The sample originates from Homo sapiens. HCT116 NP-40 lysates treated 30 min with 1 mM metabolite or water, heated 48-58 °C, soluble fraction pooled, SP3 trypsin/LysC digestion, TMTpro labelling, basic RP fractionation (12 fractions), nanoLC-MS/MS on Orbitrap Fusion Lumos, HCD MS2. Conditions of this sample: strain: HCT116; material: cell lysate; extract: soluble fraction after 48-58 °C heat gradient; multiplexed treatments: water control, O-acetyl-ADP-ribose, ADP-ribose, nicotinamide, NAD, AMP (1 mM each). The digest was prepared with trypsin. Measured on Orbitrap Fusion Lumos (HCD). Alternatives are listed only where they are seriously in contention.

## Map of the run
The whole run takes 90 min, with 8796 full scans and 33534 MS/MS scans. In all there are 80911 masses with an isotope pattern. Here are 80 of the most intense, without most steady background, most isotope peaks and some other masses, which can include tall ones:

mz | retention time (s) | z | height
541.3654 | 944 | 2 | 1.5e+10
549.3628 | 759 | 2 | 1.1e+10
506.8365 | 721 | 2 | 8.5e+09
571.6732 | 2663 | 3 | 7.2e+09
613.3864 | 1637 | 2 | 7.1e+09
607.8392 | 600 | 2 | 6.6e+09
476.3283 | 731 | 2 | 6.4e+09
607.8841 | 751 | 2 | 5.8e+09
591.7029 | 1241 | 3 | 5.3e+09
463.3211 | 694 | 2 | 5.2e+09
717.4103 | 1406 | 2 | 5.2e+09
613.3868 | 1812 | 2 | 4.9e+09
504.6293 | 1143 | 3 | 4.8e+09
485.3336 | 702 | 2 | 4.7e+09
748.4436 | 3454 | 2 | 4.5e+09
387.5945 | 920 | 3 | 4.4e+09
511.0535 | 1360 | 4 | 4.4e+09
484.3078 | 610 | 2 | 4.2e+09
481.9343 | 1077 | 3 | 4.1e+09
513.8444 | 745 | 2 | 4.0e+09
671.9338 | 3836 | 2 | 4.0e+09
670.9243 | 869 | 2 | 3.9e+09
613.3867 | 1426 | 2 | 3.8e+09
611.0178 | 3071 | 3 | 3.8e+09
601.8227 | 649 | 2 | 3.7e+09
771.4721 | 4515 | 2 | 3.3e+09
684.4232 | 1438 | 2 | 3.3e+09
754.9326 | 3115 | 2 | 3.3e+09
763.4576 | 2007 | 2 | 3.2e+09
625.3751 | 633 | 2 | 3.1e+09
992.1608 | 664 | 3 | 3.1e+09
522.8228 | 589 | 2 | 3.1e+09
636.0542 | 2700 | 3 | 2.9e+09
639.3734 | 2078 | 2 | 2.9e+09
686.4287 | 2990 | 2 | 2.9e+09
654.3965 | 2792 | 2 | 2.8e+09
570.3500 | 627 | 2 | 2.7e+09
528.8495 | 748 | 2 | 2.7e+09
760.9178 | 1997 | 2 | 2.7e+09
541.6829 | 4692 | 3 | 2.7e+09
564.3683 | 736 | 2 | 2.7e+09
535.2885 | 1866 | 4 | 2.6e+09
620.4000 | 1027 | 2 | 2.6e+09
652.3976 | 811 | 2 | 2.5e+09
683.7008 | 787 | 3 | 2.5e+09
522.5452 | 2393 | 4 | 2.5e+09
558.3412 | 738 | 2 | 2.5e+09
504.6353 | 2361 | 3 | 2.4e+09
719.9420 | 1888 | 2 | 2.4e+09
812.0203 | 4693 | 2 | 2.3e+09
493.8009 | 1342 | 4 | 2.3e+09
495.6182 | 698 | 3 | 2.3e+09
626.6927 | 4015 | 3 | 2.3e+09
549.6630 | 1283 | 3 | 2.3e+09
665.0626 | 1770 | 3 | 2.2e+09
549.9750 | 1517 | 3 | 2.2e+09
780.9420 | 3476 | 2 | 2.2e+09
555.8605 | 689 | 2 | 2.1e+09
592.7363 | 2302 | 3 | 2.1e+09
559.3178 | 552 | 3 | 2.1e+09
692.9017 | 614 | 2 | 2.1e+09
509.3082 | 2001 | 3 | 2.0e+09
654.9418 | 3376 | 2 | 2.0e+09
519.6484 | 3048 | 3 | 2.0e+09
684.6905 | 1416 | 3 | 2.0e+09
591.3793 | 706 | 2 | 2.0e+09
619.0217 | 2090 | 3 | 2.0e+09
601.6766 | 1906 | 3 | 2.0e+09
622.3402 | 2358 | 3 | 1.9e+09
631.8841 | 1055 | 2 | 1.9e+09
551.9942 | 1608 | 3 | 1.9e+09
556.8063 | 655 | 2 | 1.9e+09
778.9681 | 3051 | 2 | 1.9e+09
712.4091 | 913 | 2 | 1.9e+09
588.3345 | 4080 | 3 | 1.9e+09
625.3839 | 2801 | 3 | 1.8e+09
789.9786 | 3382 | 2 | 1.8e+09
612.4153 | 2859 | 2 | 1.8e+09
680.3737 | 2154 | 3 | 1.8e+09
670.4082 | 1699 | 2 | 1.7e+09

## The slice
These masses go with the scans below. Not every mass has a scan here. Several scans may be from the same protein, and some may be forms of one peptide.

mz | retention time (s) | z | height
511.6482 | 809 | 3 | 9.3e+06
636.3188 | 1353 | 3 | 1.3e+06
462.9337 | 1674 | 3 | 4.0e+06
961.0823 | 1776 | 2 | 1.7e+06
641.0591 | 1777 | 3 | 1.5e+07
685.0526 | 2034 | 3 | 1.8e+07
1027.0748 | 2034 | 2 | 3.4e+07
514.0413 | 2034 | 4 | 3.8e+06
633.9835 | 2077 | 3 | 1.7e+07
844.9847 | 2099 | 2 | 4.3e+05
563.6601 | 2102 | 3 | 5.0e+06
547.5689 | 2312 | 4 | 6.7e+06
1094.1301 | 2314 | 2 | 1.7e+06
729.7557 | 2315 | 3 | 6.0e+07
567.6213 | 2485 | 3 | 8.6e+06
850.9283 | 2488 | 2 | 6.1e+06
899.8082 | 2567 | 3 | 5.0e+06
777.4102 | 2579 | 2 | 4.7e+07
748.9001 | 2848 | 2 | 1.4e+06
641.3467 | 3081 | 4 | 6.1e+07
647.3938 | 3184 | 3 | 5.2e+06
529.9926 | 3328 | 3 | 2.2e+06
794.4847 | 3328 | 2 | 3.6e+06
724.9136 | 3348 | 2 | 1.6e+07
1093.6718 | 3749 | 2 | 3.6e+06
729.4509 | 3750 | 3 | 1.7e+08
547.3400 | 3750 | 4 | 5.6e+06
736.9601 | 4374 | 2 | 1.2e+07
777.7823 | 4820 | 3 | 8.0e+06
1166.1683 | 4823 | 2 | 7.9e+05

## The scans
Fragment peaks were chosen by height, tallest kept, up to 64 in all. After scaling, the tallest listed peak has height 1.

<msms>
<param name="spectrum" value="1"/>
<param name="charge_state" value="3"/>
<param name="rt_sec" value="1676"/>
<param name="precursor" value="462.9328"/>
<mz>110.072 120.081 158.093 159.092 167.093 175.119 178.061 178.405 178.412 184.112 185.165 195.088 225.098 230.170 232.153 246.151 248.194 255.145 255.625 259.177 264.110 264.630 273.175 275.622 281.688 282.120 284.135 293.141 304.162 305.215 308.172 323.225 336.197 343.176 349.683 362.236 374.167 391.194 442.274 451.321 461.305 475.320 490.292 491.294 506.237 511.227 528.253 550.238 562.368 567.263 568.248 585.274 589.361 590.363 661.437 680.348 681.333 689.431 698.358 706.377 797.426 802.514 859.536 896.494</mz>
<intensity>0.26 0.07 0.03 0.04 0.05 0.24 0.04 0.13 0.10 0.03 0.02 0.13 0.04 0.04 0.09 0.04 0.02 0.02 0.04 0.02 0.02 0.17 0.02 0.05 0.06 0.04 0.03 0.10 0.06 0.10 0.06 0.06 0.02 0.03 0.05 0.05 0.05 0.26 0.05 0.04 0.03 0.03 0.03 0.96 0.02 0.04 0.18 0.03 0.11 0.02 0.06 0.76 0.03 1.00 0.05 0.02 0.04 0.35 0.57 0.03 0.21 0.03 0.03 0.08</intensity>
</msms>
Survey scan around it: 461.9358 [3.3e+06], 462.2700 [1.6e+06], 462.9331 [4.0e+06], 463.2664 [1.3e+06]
Peptide candidates:
- [TMTpro]-WVVLGHSER [firm]
Protein: Triosephosphate isomerase (TPI1, P60174)
Fragment ions: 110.072 (immonium H); 158.093 (y1-NH3); 159.092 (immonium W); 167.093 (int. GH-CO); 175.119 (y1); 195.088 (int. GH); 225.098 (int. HS); 255.625 (y4-H2O++); 264.110 (int. GHS-H2O); 264.630 (y4++); 282.120 (int. GHS); 284.135 (y5-H2O++); 293.141 (y5++); 304.162 (y2); 305.215 (intact tag); 308.172 (int. LGH); 349.683 (y6++); 374.167 (y3-NH3); 391.194 (y3); 491.294 (b1); 511.227 (y4-NH3); 528.253 (y4); 562.368 (a2); 567.263 (y5-H2O); 568.248 (y5-NH3); 585.274 (y5); 590.363 (b2); 661.437 (a3); 680.348 (y6-H2O); 681.333 (y6-NH3); 689.431 (b3); 698.358 (y6); 797.426 (y7); 802.514 (b4); 859.536 (b5); 896.494 (y8)

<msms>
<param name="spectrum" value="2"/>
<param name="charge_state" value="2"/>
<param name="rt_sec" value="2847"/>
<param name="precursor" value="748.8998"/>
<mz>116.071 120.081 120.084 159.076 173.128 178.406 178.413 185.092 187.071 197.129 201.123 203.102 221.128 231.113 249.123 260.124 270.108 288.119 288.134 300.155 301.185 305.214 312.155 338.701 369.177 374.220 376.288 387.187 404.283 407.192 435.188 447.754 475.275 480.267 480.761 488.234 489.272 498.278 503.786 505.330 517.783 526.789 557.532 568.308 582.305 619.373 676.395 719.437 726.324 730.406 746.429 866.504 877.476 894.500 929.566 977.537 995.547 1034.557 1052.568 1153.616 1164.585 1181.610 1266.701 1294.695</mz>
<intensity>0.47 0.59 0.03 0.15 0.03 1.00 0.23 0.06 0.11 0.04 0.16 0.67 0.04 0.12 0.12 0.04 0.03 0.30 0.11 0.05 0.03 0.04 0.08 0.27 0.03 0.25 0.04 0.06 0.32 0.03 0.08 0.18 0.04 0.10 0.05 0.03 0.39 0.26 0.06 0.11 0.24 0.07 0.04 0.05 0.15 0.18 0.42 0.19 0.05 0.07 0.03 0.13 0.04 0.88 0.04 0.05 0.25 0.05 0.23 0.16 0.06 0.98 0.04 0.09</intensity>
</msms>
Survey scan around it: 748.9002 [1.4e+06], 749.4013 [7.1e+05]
Peptide candidates:
- [TMTpro]-VTNGAFTGEISP [firm]
Protein: Triosephosphate isomerase (TPI1, P60174)
Fragment ions: 116.071 (y1); 120.081 (immonium F); 159.076 (int. TG); 173.128 (int. IS-CO); 185.092 (y2-H2O); 187.071 (int. GE); 201.123 (int. IS); 203.102 (y2); 221.128 (int. FT-CO); 231.113 (int. FT-H2O); 249.123 (int. FT); 270.108 (int. TGE-H2O); 288.119 (int. TGE); 300.155 (int. GEI); 305.214 (intact tag); 376.288 (a1); 387.187 (int. GEIS); 404.283 (b1); 435.188 (int. FTGE); 505.330 (b2); 619.373 (b3); 676.395 (b4); 730.406 (b5-NH3); 866.504 (a6); 877.476 (b6-NH3); 894.500 (b6); 977.537 (b7-H2O); 995.547 (b7); 1034.557 (b8-H2O); 1052.568 (b8); 1153.616 (a9); 1164.585 (b9-NH3); 1181.610 (b9); 1266.701 (a10); 1294.695 (b10)

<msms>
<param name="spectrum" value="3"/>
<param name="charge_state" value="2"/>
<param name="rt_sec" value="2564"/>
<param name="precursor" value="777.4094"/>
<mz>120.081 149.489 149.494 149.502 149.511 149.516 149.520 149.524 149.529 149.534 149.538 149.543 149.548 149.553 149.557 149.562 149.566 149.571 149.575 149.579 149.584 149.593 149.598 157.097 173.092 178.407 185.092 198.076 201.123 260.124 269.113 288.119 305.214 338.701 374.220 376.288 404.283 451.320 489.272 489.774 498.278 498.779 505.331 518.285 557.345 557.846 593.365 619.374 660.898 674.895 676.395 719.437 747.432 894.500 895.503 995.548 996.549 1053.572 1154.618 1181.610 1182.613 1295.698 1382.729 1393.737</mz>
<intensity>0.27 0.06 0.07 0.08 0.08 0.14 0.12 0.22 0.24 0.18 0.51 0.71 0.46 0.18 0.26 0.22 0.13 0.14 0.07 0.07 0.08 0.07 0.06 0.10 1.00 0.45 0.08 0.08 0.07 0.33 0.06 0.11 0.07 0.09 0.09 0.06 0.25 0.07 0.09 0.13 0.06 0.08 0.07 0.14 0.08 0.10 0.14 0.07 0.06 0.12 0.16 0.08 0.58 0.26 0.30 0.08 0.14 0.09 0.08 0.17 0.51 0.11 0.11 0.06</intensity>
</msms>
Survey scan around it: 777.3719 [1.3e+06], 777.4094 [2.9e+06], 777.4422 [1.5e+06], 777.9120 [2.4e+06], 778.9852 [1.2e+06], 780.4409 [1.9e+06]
Compared with scan 2, this peptide measures about 57.02 Da heavier. Shared peaks include that scan's b1, b2, b3, b4, b6, b7 and b9. Shifted by that mass: scan 2's y1 to 173.092 (y2 here), y2 to 260.124 (y3 here).
Peptide candidates:
- [TMTpro]-VTNGAFTGEISPG [firm]
Protein: Triosephosphate isomerase (TPI1, P60174)
Fragment ions: 120.081 (immonium F); 173.092 (y2); 260.124 (y3); 288.119 (int. TGE); 305.214 (intact tag); 376.288 (a1); 404.283 (b1); 505.331 (b2); 619.374 (b3); 676.395 (b4); 719.437 (a5); 747.432 (b5); 894.500 (b6); 995.548 (b7); 1181.610 (b9)

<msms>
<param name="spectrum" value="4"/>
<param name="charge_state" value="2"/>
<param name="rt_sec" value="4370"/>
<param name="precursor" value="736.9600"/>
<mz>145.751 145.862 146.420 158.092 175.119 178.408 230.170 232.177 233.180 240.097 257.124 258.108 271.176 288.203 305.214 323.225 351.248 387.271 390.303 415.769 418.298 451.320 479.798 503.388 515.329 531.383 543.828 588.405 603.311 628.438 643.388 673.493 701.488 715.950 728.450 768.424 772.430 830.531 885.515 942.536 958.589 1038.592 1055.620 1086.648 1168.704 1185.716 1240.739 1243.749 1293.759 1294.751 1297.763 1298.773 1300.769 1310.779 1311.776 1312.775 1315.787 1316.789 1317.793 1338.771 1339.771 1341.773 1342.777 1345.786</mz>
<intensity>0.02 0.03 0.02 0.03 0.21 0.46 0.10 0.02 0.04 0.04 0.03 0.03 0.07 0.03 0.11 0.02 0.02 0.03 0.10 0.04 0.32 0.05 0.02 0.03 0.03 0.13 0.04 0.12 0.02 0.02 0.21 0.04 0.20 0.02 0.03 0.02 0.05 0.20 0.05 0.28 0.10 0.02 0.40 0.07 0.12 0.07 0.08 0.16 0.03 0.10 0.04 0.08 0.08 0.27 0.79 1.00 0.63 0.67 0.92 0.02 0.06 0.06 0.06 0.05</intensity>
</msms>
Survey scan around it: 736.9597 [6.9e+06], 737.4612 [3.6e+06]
Peptide candidates:
- [TMTpro]-LLGIEQQVLR [firm]
Protein: COP9 signalosome complex subunit 7b (COPS7B, Q9H9Q2)
Fragment ions: 158.092 (y1-NH3); 175.119 (y1); 271.176 (y2-NH3); 288.203 (y2); 305.214 (intact tag); 387.271 (y3); 390.303 (a1); 418.298 (b1); 503.388 (a2); 515.329 (y4); 531.383 (b2); 588.405 (b3); 643.388 (y5); 673.493 (a4); 701.488 (b4); 728.450 (p-NH3++); 772.430 (y6); 830.531 (b5); 885.515 (y7); 942.536 (y8); 958.589 (b6); 1038.592 (y9-NH3); 1055.620 (y9); 1086.648 (b7); 1185.716 (b8)

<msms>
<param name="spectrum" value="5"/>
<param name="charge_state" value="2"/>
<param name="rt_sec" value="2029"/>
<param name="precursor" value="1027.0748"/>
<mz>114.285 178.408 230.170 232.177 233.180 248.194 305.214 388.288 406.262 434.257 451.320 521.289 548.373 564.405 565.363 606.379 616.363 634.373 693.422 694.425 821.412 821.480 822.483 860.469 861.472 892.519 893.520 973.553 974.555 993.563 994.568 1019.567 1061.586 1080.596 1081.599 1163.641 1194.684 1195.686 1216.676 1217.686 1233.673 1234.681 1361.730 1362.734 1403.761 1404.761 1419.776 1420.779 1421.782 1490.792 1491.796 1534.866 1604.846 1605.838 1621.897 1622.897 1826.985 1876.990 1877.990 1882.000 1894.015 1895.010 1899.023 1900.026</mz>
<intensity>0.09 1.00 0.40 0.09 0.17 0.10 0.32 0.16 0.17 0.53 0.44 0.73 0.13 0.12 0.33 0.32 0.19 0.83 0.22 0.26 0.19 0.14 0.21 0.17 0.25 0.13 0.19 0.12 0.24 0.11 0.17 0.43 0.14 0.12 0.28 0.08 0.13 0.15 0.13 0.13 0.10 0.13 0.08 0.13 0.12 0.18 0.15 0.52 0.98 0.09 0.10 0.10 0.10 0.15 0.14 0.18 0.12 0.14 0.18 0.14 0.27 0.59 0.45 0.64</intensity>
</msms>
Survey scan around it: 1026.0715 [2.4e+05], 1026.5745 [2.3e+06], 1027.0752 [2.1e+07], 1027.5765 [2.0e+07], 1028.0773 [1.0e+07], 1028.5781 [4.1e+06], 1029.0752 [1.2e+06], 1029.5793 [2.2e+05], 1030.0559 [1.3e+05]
Peptide candidates:
- [TMTpro]-ESLPELSTAQQNK[TMTpro] [firm]
Protein: COP9 signalosome complex subunit 7b (COPS7B, Q9H9Q2)
Fragment ions: 305.214 (intact tag); 406.262 (a1); 434.257 (b1); 451.320 (y1); 521.289 (b2); 565.363 (y2); 606.379 (a3); 616.363 (b3-H2O); 634.373 (b3); 693.422 (y3); 821.480 (y4); 860.469 (b5); 892.519 (y5); 973.553 (b6); 993.563 (y6); 1080.596 (y7); 1419.776 (y10)

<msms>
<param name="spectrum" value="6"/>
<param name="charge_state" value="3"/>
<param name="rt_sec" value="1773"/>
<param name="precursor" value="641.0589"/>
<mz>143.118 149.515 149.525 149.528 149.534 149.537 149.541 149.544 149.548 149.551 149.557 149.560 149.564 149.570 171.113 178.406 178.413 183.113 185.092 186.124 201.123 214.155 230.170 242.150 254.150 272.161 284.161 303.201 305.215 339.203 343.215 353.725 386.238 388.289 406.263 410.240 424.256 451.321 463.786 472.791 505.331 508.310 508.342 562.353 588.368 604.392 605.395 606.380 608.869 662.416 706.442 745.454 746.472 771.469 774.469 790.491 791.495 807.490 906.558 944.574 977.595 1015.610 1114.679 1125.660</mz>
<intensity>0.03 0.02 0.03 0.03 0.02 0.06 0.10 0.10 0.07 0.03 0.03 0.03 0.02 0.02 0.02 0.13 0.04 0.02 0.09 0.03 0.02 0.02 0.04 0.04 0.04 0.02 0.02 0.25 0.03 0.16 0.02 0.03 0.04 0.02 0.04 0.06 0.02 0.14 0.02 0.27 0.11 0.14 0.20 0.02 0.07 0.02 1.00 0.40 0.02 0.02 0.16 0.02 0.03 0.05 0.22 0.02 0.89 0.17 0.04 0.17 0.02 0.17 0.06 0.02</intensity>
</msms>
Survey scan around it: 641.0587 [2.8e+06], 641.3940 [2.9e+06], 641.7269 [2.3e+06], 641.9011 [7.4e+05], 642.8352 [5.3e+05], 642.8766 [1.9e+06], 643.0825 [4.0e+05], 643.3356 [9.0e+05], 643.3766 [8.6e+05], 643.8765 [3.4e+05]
Peptide candidates:
- [TMTpro]-TVTPAK[Acetyl]AVTTPGK[TMTpro] [good]
Protein: Nucleolin (NCL, P19338)
Fragment ions: 143.118 (immonium K(ac)); 171.113 (int. AV); 183.113 (int. VT-H2O); 201.123 (int. VT); 214.155 (int. AK[Acetyl]-CO); 242.150 (int. AK[Acetyl]); 254.150 (int. AVT-H2O); 272.161 (int. AVT); 303.201 (y3++); 305.215 (intact tag); 339.203 (int. PAK[Acetyl]); 353.725 (y4++); 406.263 (b1); 410.240 (int. PAK[Acetyl]A); 451.321 (y1); 463.786 (b6-H2O++); 472.791 (b6++); 505.331 (b2); 508.310 (b7++); 508.342 (y2); 588.368 (b3-H2O); 605.395 (y3); 606.380 (b3); 706.442 (y4); 746.472 (a5); 774.469 (b5); 807.490 (y5); 906.558 (y6); 944.574 (b6); 977.595 (y7); 1015.610 (b7); 1114.679 (b8)

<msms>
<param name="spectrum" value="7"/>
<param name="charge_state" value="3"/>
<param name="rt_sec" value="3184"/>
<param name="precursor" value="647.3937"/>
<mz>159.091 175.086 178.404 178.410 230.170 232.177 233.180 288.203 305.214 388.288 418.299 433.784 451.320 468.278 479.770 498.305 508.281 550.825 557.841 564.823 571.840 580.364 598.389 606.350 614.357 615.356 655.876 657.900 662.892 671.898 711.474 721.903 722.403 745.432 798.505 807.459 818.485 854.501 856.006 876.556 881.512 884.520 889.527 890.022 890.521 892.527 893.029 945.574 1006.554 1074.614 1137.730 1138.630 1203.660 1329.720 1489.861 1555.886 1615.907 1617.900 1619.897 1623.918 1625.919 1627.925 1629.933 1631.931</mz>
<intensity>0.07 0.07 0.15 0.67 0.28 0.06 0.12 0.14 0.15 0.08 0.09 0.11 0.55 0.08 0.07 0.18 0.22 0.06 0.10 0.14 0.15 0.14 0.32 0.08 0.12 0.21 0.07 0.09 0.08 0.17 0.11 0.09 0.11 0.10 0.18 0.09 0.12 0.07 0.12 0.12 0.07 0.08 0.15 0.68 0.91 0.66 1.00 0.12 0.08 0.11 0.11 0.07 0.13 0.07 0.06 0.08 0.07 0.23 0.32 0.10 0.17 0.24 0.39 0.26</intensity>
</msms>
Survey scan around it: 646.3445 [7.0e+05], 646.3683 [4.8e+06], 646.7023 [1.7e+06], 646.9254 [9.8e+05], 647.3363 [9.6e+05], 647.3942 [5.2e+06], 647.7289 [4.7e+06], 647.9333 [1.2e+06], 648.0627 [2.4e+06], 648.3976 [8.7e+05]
Peptide candidates:
- [TMTpro]-K[TMTpro]EEFSLFK[TMTpro] [firm]
Protein: Metal transporter CNNM3 (CNNM3, Q8NE01)
Fragment ions: 305.214 (intact tag); 433.784 (b2++); 451.320 (y1); 498.305 (b3++); 571.840 (b4++); 598.389 (y2); 606.350 (b5-H2O++); 615.356 (b5++); 662.892 (b6-H2O++); 671.898 (b6++); 711.474 (y3); 745.432 (b7++); 798.505 (y4); 945.574 (y5); 1074.614 (y6); 1203.660 (y7); 1489.861 (b7)

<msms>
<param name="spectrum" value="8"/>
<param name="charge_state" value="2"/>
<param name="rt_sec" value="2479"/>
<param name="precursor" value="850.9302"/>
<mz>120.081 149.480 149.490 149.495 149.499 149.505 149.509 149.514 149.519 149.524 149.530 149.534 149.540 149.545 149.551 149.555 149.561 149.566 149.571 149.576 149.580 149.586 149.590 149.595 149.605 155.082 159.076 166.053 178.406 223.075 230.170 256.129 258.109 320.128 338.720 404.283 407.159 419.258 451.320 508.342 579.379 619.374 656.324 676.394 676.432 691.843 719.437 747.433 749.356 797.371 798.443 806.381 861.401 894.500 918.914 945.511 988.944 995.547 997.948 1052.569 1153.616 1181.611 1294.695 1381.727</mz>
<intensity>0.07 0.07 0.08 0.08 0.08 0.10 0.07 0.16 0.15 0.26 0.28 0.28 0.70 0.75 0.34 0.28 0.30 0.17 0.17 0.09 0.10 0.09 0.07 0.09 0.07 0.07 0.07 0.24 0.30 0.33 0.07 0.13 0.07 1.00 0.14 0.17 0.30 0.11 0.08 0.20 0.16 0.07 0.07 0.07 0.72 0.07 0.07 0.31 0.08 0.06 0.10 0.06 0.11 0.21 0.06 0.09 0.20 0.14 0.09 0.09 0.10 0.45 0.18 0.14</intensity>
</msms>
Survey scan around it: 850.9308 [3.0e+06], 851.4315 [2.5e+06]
Compared with scan 3, the neutral mass is about 147.04 Da heavier. Recurring here: scan 3's b1, b3, b4, b5, b6, b7 and b9. Moved by the same mass: that scan's y2 to 320.128 (y3 here), y3 to 407.159 (y4 here).
Peptide candidates:
- [TMTpro]-VTNGAFTGEISPGM[Oxidation] [firm]
Protein: Triosephosphate isomerase (TPI1, P60174)
Fragment ions: 120.081 (immonium F); 159.076 (y2-CH4SO); 166.053 (y1); 223.075 (y2); 256.129 (y3-CH4SO); 320.128 (y3); 404.283 (b1); 407.159 (y4); 619.374 (b3); 676.394 (b4); 719.437 (a5); 747.433 (b5); 894.500 (b6); 995.547 (b7); 1052.569 (b8); 1153.616 (a9); 1181.611 (b9); 1294.695 (b10); 1381.727 (b11)

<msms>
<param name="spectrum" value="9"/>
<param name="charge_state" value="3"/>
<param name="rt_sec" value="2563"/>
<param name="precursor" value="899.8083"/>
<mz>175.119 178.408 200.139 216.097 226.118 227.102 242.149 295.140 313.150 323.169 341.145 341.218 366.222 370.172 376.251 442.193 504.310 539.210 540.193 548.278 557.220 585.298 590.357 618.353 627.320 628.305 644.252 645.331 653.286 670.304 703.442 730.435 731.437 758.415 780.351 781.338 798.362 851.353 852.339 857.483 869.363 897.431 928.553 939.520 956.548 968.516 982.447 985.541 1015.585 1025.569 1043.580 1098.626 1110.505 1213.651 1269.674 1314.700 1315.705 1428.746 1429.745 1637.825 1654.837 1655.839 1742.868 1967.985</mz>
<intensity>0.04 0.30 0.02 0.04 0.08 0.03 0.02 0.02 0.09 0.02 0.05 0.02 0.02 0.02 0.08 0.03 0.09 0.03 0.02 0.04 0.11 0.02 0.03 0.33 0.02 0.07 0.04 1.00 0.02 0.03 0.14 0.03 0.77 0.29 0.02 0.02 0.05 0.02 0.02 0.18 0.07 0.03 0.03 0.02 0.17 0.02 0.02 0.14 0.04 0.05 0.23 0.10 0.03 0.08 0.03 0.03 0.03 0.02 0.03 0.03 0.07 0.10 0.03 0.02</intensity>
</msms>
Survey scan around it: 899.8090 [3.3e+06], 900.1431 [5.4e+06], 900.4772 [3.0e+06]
Peptide candidates:
- [TMTpro]-AQNLPQSPENTDLQVIPGSQTR [firm]
Protein: Metal transporter CNNM3 (CNNM3, Q8NE01)
Fragment ions: 175.119 (y1); 216.097 (int. QS); 226.118 (int. PQ); 227.102 (int. PE); 242.149 (int. LQ); 295.140 (int. PQS-H2O); 313.150 (int. PQS); 323.169 (y6++); 341.145 (int. PEN); 341.218 (int. LQV); 370.172 (int. PGSQ); 376.251 (b1); 442.193 (int. QSPE); 504.310 (b2); 548.278 (y5); 557.220 (int. PENTD); 590.357 (a3); 618.353 (b3); 627.320 (y6-H2O); 628.305 (y6-NH3); 645.331 (y6); 653.286 (int. PQSPEN); 670.304 (int. PENTDL); 703.442 (a4); 731.437 (b4); 758.415 (y7); 857.483 (y8); 928.553 (a6); 939.520 (b6-NH3); 956.548 (b6); 968.516 (y9-NH3); 985.541 (y9); 1015.585 (a7); 1025.569 (b7-H2O); 1043.580 (b7); 1098.626 (y10); 1213.651 (y11); 1269.674 (b9); 1314.700 (y12); 1315.705 (y12 isotope); 1428.746 (y13); 1429.745 (y13 isotope); 1637.825 (y15-NH3); 1654.837 (y15); 1655.839 (y15 isotope)

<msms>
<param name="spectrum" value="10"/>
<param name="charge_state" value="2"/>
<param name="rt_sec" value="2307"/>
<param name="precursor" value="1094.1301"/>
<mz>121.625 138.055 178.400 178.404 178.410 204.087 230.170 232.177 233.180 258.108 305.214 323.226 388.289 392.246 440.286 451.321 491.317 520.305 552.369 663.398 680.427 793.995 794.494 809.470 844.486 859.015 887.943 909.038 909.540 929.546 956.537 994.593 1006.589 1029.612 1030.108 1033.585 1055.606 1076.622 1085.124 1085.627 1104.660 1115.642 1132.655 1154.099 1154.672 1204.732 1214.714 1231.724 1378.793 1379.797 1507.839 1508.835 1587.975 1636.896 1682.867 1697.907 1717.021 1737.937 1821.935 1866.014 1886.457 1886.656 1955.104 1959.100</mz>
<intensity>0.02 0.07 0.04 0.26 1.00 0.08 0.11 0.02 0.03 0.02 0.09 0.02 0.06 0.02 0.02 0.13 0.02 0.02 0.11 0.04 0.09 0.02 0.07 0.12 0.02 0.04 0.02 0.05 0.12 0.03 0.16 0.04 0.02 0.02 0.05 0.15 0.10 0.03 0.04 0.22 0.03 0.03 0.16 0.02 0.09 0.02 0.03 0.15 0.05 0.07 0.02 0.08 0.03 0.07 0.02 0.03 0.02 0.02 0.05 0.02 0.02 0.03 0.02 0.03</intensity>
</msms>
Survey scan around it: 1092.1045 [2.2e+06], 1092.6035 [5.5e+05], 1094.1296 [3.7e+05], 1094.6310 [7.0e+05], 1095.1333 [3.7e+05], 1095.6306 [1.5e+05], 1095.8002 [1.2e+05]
Peptide candidates:
- EAGITEK[TMTpro]VVFEQTK[TMTpro] [firm]
Protein: Triosephosphate isomerase (TPI1, P60174)
Fragment ions: 258.108 (b3); 305.214 (intact tag); 451.321 (y1); 552.369 (y2); 663.398 (y3-NH3); 680.427 (y3); 793.995 (y8++); 809.470 (y4); 909.038 (y10++); 956.537 (y5); 1029.612 (y13++); 1030.108 (y13++ isotope); 1033.585 (b7); 1055.606 (y6); 1085.124 (p-H2O++); 1085.627 (p-NH3++); 1104.660 (a8); 1132.655 (b8); 1154.672 (y7); 1231.724 (b9); 1378.793 (b10); 1379.797 (b10 isotope); 1507.839 (b11)

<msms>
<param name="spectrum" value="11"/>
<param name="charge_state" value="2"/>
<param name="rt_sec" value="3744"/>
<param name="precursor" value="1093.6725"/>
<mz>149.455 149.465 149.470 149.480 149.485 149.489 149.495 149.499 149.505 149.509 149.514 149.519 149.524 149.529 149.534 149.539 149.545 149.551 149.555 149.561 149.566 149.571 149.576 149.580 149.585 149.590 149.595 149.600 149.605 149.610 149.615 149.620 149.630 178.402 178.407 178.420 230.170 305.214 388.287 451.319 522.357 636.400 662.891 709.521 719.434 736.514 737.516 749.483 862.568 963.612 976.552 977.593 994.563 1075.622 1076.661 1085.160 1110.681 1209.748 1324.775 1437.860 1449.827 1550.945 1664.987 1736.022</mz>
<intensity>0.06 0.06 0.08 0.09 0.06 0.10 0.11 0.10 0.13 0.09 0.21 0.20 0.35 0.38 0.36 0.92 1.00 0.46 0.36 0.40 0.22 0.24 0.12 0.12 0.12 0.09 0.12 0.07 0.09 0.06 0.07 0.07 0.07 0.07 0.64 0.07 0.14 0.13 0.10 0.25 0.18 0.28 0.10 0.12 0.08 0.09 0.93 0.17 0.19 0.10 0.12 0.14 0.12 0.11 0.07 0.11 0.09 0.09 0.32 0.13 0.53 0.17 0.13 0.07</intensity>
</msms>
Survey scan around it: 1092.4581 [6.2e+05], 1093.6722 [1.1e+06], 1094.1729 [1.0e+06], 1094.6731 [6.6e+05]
Peptide candidates:
- [TMTpro]-K[TMTpro]PEFVDIINAK[TMTpro] [firm]
Protein: Triosephosphate isomerase (TPI1, P60174)
Fragment ions: 305.214 (intact tag); 451.319 (y1); 522.357 (y2); 636.400 (y3); 662.891 (b6++); 709.521 (a1); 719.434 (b7++); 737.516 (b1); 749.483 (y4); 862.568 (y5); 963.612 (b3); 977.593 (y6); 1076.661 (y7); 1085.160 (p-NH3++); 1110.681 (b4); 1209.748 (b5); 1324.775 (b6); 1437.860 (b7); 1449.827 (y10); 1550.945 (b8); 1664.987 (b9); 1736.022 (b10)

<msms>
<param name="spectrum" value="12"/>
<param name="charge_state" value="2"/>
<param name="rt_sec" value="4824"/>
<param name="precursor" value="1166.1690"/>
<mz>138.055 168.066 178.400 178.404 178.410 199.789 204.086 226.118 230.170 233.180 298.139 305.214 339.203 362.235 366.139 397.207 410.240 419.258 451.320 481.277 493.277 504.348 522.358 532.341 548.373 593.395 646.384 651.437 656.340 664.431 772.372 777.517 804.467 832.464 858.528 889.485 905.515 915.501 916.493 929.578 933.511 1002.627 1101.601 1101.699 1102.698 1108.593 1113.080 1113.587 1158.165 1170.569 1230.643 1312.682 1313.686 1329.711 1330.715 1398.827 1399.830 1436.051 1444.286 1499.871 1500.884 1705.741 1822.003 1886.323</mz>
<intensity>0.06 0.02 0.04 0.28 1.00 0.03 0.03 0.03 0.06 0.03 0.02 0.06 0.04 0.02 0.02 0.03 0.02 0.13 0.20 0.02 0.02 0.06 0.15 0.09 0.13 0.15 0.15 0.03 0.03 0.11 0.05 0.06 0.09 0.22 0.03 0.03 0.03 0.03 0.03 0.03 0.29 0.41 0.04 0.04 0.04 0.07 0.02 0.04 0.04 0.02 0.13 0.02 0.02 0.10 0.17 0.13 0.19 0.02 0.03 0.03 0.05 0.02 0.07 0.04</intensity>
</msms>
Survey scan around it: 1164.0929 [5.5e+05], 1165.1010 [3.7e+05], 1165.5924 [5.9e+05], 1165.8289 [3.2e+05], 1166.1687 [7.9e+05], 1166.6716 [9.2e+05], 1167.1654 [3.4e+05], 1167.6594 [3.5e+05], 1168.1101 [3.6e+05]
Peptide candidates:
- [TMTpro]-NLNWTPAEVPQLAAAK[TMTpro] [firm]
Protein: PAX-interacting protein 1 (PAXIP1, Q6ZW49)
Fragment ions: 226.118 (int. PQ); 298.139 (int. PAE); 305.214 (intact tag); 339.203 (int. PQL); 397.207 (int. PAEV); 410.240 (int. PQLA); 419.258 (b1); 451.320 (y1); 481.277 (int. PQLAA); 504.348 (a2); 522.358 (y2); 532.341 (b2); 593.395 (y3); 646.384 (b3); 664.431 (y4); 777.517 (y5); 804.467 (a4); 832.464 (b4); 905.515 (a5); 915.501 (b5-H2O); 916.493 (b5-NH3); 933.511 (b5); 1002.627 (y7); 1101.601 (b7); 1101.699 (y8); 1102.698 (y8 isotope); 1230.643 (b8); 1312.682 (b9-NH3); 1313.686 (b9-NH3 isotope); 1329.711 (b9); 1398.827 (y11); 1399.830 (y11 isotope); 1499.871 (y12)

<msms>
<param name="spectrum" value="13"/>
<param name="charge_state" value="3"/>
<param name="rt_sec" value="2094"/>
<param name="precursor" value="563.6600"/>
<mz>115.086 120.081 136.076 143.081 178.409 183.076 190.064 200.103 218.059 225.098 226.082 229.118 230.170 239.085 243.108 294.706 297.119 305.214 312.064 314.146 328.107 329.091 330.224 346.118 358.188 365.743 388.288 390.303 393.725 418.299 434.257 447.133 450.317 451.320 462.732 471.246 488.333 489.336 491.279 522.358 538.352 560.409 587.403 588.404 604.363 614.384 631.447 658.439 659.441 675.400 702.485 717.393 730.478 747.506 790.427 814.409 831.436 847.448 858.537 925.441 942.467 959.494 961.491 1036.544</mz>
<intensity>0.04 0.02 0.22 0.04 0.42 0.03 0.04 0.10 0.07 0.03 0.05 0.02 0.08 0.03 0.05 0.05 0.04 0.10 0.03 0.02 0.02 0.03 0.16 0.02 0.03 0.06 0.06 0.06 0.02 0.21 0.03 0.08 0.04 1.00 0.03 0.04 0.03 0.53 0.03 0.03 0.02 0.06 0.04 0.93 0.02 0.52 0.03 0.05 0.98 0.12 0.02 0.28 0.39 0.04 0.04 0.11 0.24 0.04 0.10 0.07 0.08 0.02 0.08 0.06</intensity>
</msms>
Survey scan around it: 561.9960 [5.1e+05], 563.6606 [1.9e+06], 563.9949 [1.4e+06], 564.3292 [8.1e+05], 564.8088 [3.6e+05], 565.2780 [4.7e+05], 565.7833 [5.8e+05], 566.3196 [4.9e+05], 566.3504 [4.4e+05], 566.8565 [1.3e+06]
Peptide candidates:
- [TMTpro]-IAVAAQNCYK[TMTpro] [firm]
Protein: Triosephosphate isomerase (TPI1, P60174)
Fragment ions: 115.086 (int. AA-CO); 136.076 (immonium Y); 143.081 (int. AA); 190.064 (int. NC-CO); 200.103 (int. AQ); 218.059 (int. NC); 243.108 (int. QN); 305.214 (intact tag); 314.146 (int. AQN); 346.118 (int. QNC); 390.303 (a1); 418.299 (b1); 451.320 (y1); 489.336 (b2); 560.409 (a3); 588.404 (b3); 614.384 (y2); 631.447 (a4); 659.441 (b4); 702.485 (a5); 717.393 (y3); 730.478 (b5); 814.409 (y4-NH3); 831.436 (y4); 858.537 (b6); 942.467 (y5-NH3); 959.494 (y5)

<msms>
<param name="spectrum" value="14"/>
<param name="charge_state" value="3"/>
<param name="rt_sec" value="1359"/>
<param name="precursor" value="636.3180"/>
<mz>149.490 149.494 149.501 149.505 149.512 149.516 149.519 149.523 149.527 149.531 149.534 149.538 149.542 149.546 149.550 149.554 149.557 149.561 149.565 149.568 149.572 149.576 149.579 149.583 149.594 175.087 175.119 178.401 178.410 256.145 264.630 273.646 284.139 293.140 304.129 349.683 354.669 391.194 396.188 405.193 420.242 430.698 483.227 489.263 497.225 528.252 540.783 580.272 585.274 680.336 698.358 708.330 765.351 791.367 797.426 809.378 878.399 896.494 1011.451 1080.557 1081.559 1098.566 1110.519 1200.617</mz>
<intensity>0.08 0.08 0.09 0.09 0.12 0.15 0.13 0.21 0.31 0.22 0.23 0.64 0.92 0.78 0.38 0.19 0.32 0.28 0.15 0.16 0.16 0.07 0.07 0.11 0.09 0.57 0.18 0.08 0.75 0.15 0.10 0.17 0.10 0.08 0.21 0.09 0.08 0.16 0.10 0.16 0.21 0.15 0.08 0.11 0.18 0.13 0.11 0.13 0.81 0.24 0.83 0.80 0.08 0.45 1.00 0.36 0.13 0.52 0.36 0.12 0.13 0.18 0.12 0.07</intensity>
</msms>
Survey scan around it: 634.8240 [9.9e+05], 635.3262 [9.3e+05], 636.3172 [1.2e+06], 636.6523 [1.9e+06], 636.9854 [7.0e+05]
Compared with scan 1, the neutral mass is about 520.16 Da heavier. The peaks in common include scan 1's y4, y4++, y5, y5++, y6, y6++, y7 and y8. Moved by the same mass: scan 1's b1 to 1011.451 (b6 here), b2 to 1110.519 (b7 here).
Peptide candidates:
- [TMTpro]-DC[Carbamidomethyl]GATW[Oxidation]VVLGHSER [good]
Protein: Triosephosphate isomerase (TPI1, P60174)
Fragment ions: 175.119 (y1); 264.630 (y4++); 293.140 (y5++); 304.129 (int. TW[Oxidation]); 349.683 (y6++); 391.194 (y3); 420.242 (b1); 528.252 (y4); 540.783 (y9-H2O++); 580.272 (b2); 585.274 (y5); 680.336 (a4); 698.358 (y6); 708.330 (b4); 791.367 (b5-H2O); 797.426 (y7); 809.378 (b5); 896.494 (y8); 1011.451 (b6); 1080.557 (y9-H2O); 1081.559 (y9-H2O isotope); 1098.566 (y9); 1110.519 (b7)

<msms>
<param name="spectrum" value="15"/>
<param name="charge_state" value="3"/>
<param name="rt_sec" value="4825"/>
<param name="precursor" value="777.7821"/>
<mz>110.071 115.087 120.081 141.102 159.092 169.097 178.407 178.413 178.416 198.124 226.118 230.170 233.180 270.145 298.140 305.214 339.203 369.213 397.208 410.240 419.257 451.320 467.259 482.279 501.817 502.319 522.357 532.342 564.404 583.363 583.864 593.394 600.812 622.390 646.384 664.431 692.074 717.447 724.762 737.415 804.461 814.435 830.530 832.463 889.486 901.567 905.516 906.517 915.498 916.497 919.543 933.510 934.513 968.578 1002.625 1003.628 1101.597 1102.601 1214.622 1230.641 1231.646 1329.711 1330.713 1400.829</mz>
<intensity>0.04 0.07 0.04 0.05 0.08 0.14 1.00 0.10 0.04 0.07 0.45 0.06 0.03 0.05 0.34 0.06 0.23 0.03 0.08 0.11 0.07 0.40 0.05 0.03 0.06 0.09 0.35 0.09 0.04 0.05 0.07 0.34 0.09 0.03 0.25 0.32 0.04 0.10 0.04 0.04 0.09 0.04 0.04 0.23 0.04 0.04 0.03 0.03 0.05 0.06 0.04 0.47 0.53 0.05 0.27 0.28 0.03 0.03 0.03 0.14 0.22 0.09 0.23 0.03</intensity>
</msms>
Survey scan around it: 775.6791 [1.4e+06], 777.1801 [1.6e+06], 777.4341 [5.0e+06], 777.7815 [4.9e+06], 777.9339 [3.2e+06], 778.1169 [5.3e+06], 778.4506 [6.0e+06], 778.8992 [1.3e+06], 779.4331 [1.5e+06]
The same neutral mass as scan 12, at another charge and at about the same time. Recurring here: that scan's b7, b8, b9, y1, y2, y3, y4 and y7.
Peptide candidates:
- [TMTpro]-NLNWTPAEVPQLAAAK[TMTpro] [firm]
Protein: PAX-interacting protein 1 (PAXIP1, Q6ZW49)
Fragment ions: 159.092 (immonium W); 270.145 (int. TPA); 298.140 (int. PAE); 305.214 (intact tag); 339.203 (int. PQL); 397.208 (int. PAEV); 410.240 (int. PQLA); 419.257 (b1); 451.320 (y1); 501.817 (y7++); 522.357 (y2); 532.342 (b2); 593.394 (y3); 646.384 (b3); 664.431 (y4); 832.463 (b4); 905.516 (a5); 906.517 (a5 isotope); 915.498 (b5-H2O); 933.510 (b5); 934.513 (b5 isotope); 1002.625 (y7); 1003.628 (y7 isotope); 1101.597 (b7); 1102.601 (b7 isotope); 1230.641 (b8); 1329.711 (b9)

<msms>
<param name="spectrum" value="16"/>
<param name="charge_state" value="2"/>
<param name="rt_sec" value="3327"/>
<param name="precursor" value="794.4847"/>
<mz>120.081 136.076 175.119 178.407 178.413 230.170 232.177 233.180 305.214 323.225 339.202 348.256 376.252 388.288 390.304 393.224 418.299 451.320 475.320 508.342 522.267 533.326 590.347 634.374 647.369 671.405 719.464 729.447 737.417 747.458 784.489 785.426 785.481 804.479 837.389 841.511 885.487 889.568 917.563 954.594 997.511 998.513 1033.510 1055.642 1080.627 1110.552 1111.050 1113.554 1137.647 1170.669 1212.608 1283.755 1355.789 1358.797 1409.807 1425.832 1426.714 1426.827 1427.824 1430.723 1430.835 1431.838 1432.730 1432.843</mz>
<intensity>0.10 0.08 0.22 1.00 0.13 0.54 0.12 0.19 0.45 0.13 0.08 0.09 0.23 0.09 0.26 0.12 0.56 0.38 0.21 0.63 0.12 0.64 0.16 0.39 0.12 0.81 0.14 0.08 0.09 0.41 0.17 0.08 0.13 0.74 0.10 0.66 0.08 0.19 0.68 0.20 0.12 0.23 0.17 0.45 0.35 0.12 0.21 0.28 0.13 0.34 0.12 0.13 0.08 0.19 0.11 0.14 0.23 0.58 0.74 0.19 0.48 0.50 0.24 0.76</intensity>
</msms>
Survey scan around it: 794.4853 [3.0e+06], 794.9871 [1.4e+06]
Peptide candidates:
- [TMTpro]-IDTLGIYGK[TMTpro] [firm]
Protein: Galectin-8 (LGALS8, O00214)
Fragment ions: 136.076 (immonium Y); 305.214 (intact tag); 390.304 (a1); 418.299 (b1); 451.320 (y1); 508.342 (y2); 533.326 (b2); 634.374 (b3); 671.405 (y3); 719.464 (a4); 729.447 (b4-H2O); 747.458 (b4); 784.489 (y4); 785.481 (p-H2O++); 804.479 (b5); 841.511 (y5); 889.568 (a6); 917.563 (b6); 954.594 (y6); 1055.642 (y7); 1080.627 (b7); 1137.647 (b8); 1170.669 (y8)

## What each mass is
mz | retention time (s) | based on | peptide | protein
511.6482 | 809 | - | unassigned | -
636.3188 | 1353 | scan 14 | [TMTpro]-DC[Carbamidomethyl]GATW[Oxidation]VVLGHSER | TPI1
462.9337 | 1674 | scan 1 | [TMTpro]-WVVLGHSER | TPI1
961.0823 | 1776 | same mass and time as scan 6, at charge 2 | [TMTpro]-TVTPAK[Acetyl]AVTTPGK[TMTpro] | NCL
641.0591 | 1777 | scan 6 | [TMTpro]-TVTPAK[Acetyl]AVTTPGK[TMTpro] | NCL
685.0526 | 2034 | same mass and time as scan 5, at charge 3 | [TMTpro]-ESLPELSTAQQNK[TMTpro] | COPS7B
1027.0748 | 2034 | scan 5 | [TMTpro]-ESLPELSTAQQNK[TMTpro] | COPS7B
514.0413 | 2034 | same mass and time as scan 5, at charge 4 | [TMTpro]-ESLPELSTAQQNK[TMTpro] | COPS7B
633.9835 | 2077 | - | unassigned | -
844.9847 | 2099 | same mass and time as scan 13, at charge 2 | [TMTpro]-IAVAAQNCYK[TMTpro] | TPI1
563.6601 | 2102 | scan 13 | [TMTpro]-IAVAAQNCYK[TMTpro] | TPI1
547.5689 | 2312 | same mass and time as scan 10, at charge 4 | EAGITEK[TMTpro]VVFEQTK[TMTpro] | TPI1
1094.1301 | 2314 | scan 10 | EAGITEK[TMTpro]VVFEQTK[TMTpro] | TPI1
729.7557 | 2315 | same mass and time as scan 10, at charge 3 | EAGITEK[TMTpro]VVFEQTK[TMTpro] | TPI1
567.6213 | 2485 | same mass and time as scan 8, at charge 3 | [TMTpro]-VTNGAFTGEISPGM[Oxidation] | TPI1
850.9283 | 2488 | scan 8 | [TMTpro]-VTNGAFTGEISPGM[Oxidation] | TPI1
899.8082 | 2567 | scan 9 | [TMTpro]-AQNLPQSPENTDLQVIPGSQTR | CNNM3
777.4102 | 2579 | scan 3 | [TMTpro]-VTNGAFTGEISPG | TPI1
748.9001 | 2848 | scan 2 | [TMTpro]-VTNGAFTGEISP | TPI1
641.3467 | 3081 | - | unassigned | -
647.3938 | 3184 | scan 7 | [TMTpro]-K[TMTpro]EEFSLFK[TMTpro] | CNNM3
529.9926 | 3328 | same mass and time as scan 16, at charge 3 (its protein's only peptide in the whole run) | [TMTpro]-IDTLGIYGK[TMTpro] | LGALS8 (rests on one peptide)
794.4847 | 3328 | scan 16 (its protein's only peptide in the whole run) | [TMTpro]-IDTLGIYGK[TMTpro] | LGALS8 (rests on one peptide)
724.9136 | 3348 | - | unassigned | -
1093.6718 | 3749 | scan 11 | [TMTpro]-K[TMTpro]PEFVDIINAK[TMTpro] | TPI1
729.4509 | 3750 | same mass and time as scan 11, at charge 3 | [TMTpro]-K[TMTpro]PEFVDIINAK[TMTpro] | TPI1
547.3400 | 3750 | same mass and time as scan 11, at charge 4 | [TMTpro]-K[TMTpro]PEFVDIINAK[TMTpro] | TPI1
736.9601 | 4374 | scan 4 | [TMTpro]-LLGIEQQVLR | COPS7B
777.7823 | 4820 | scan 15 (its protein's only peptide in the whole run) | [TMTpro]-NLNWTPAEVPQLAAAK[TMTpro] | PAXIP1 (rests on one peptide)
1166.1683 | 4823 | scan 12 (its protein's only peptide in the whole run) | [TMTpro]-NLNWTPAEVPQLAAAK[TMTpro] | PAXIP1 (rests on one peptide)

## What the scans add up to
- Scans 1, 2, 3, 8, 10, 11, 13 and 14: 8 peptides of Triosephosphate isomerase (TPI1, P60174). These scans cover residues 60-83, 86-99, 136-149 and 238-248 of its 249 residues.
- Scans 4 and 5: 2 peptides of COP9 signalosome complex subunit 7b (COPS7B, Q9H9Q2). These scans cover residues 83-95 and 185-194 of its 264 residues.
- Scans 7 and 9: 2 peptides of Metal transporter CNNM3 (CNNM3, Q8NE01). These scans cover residues 475-482 and 655-676 of its 707 residues.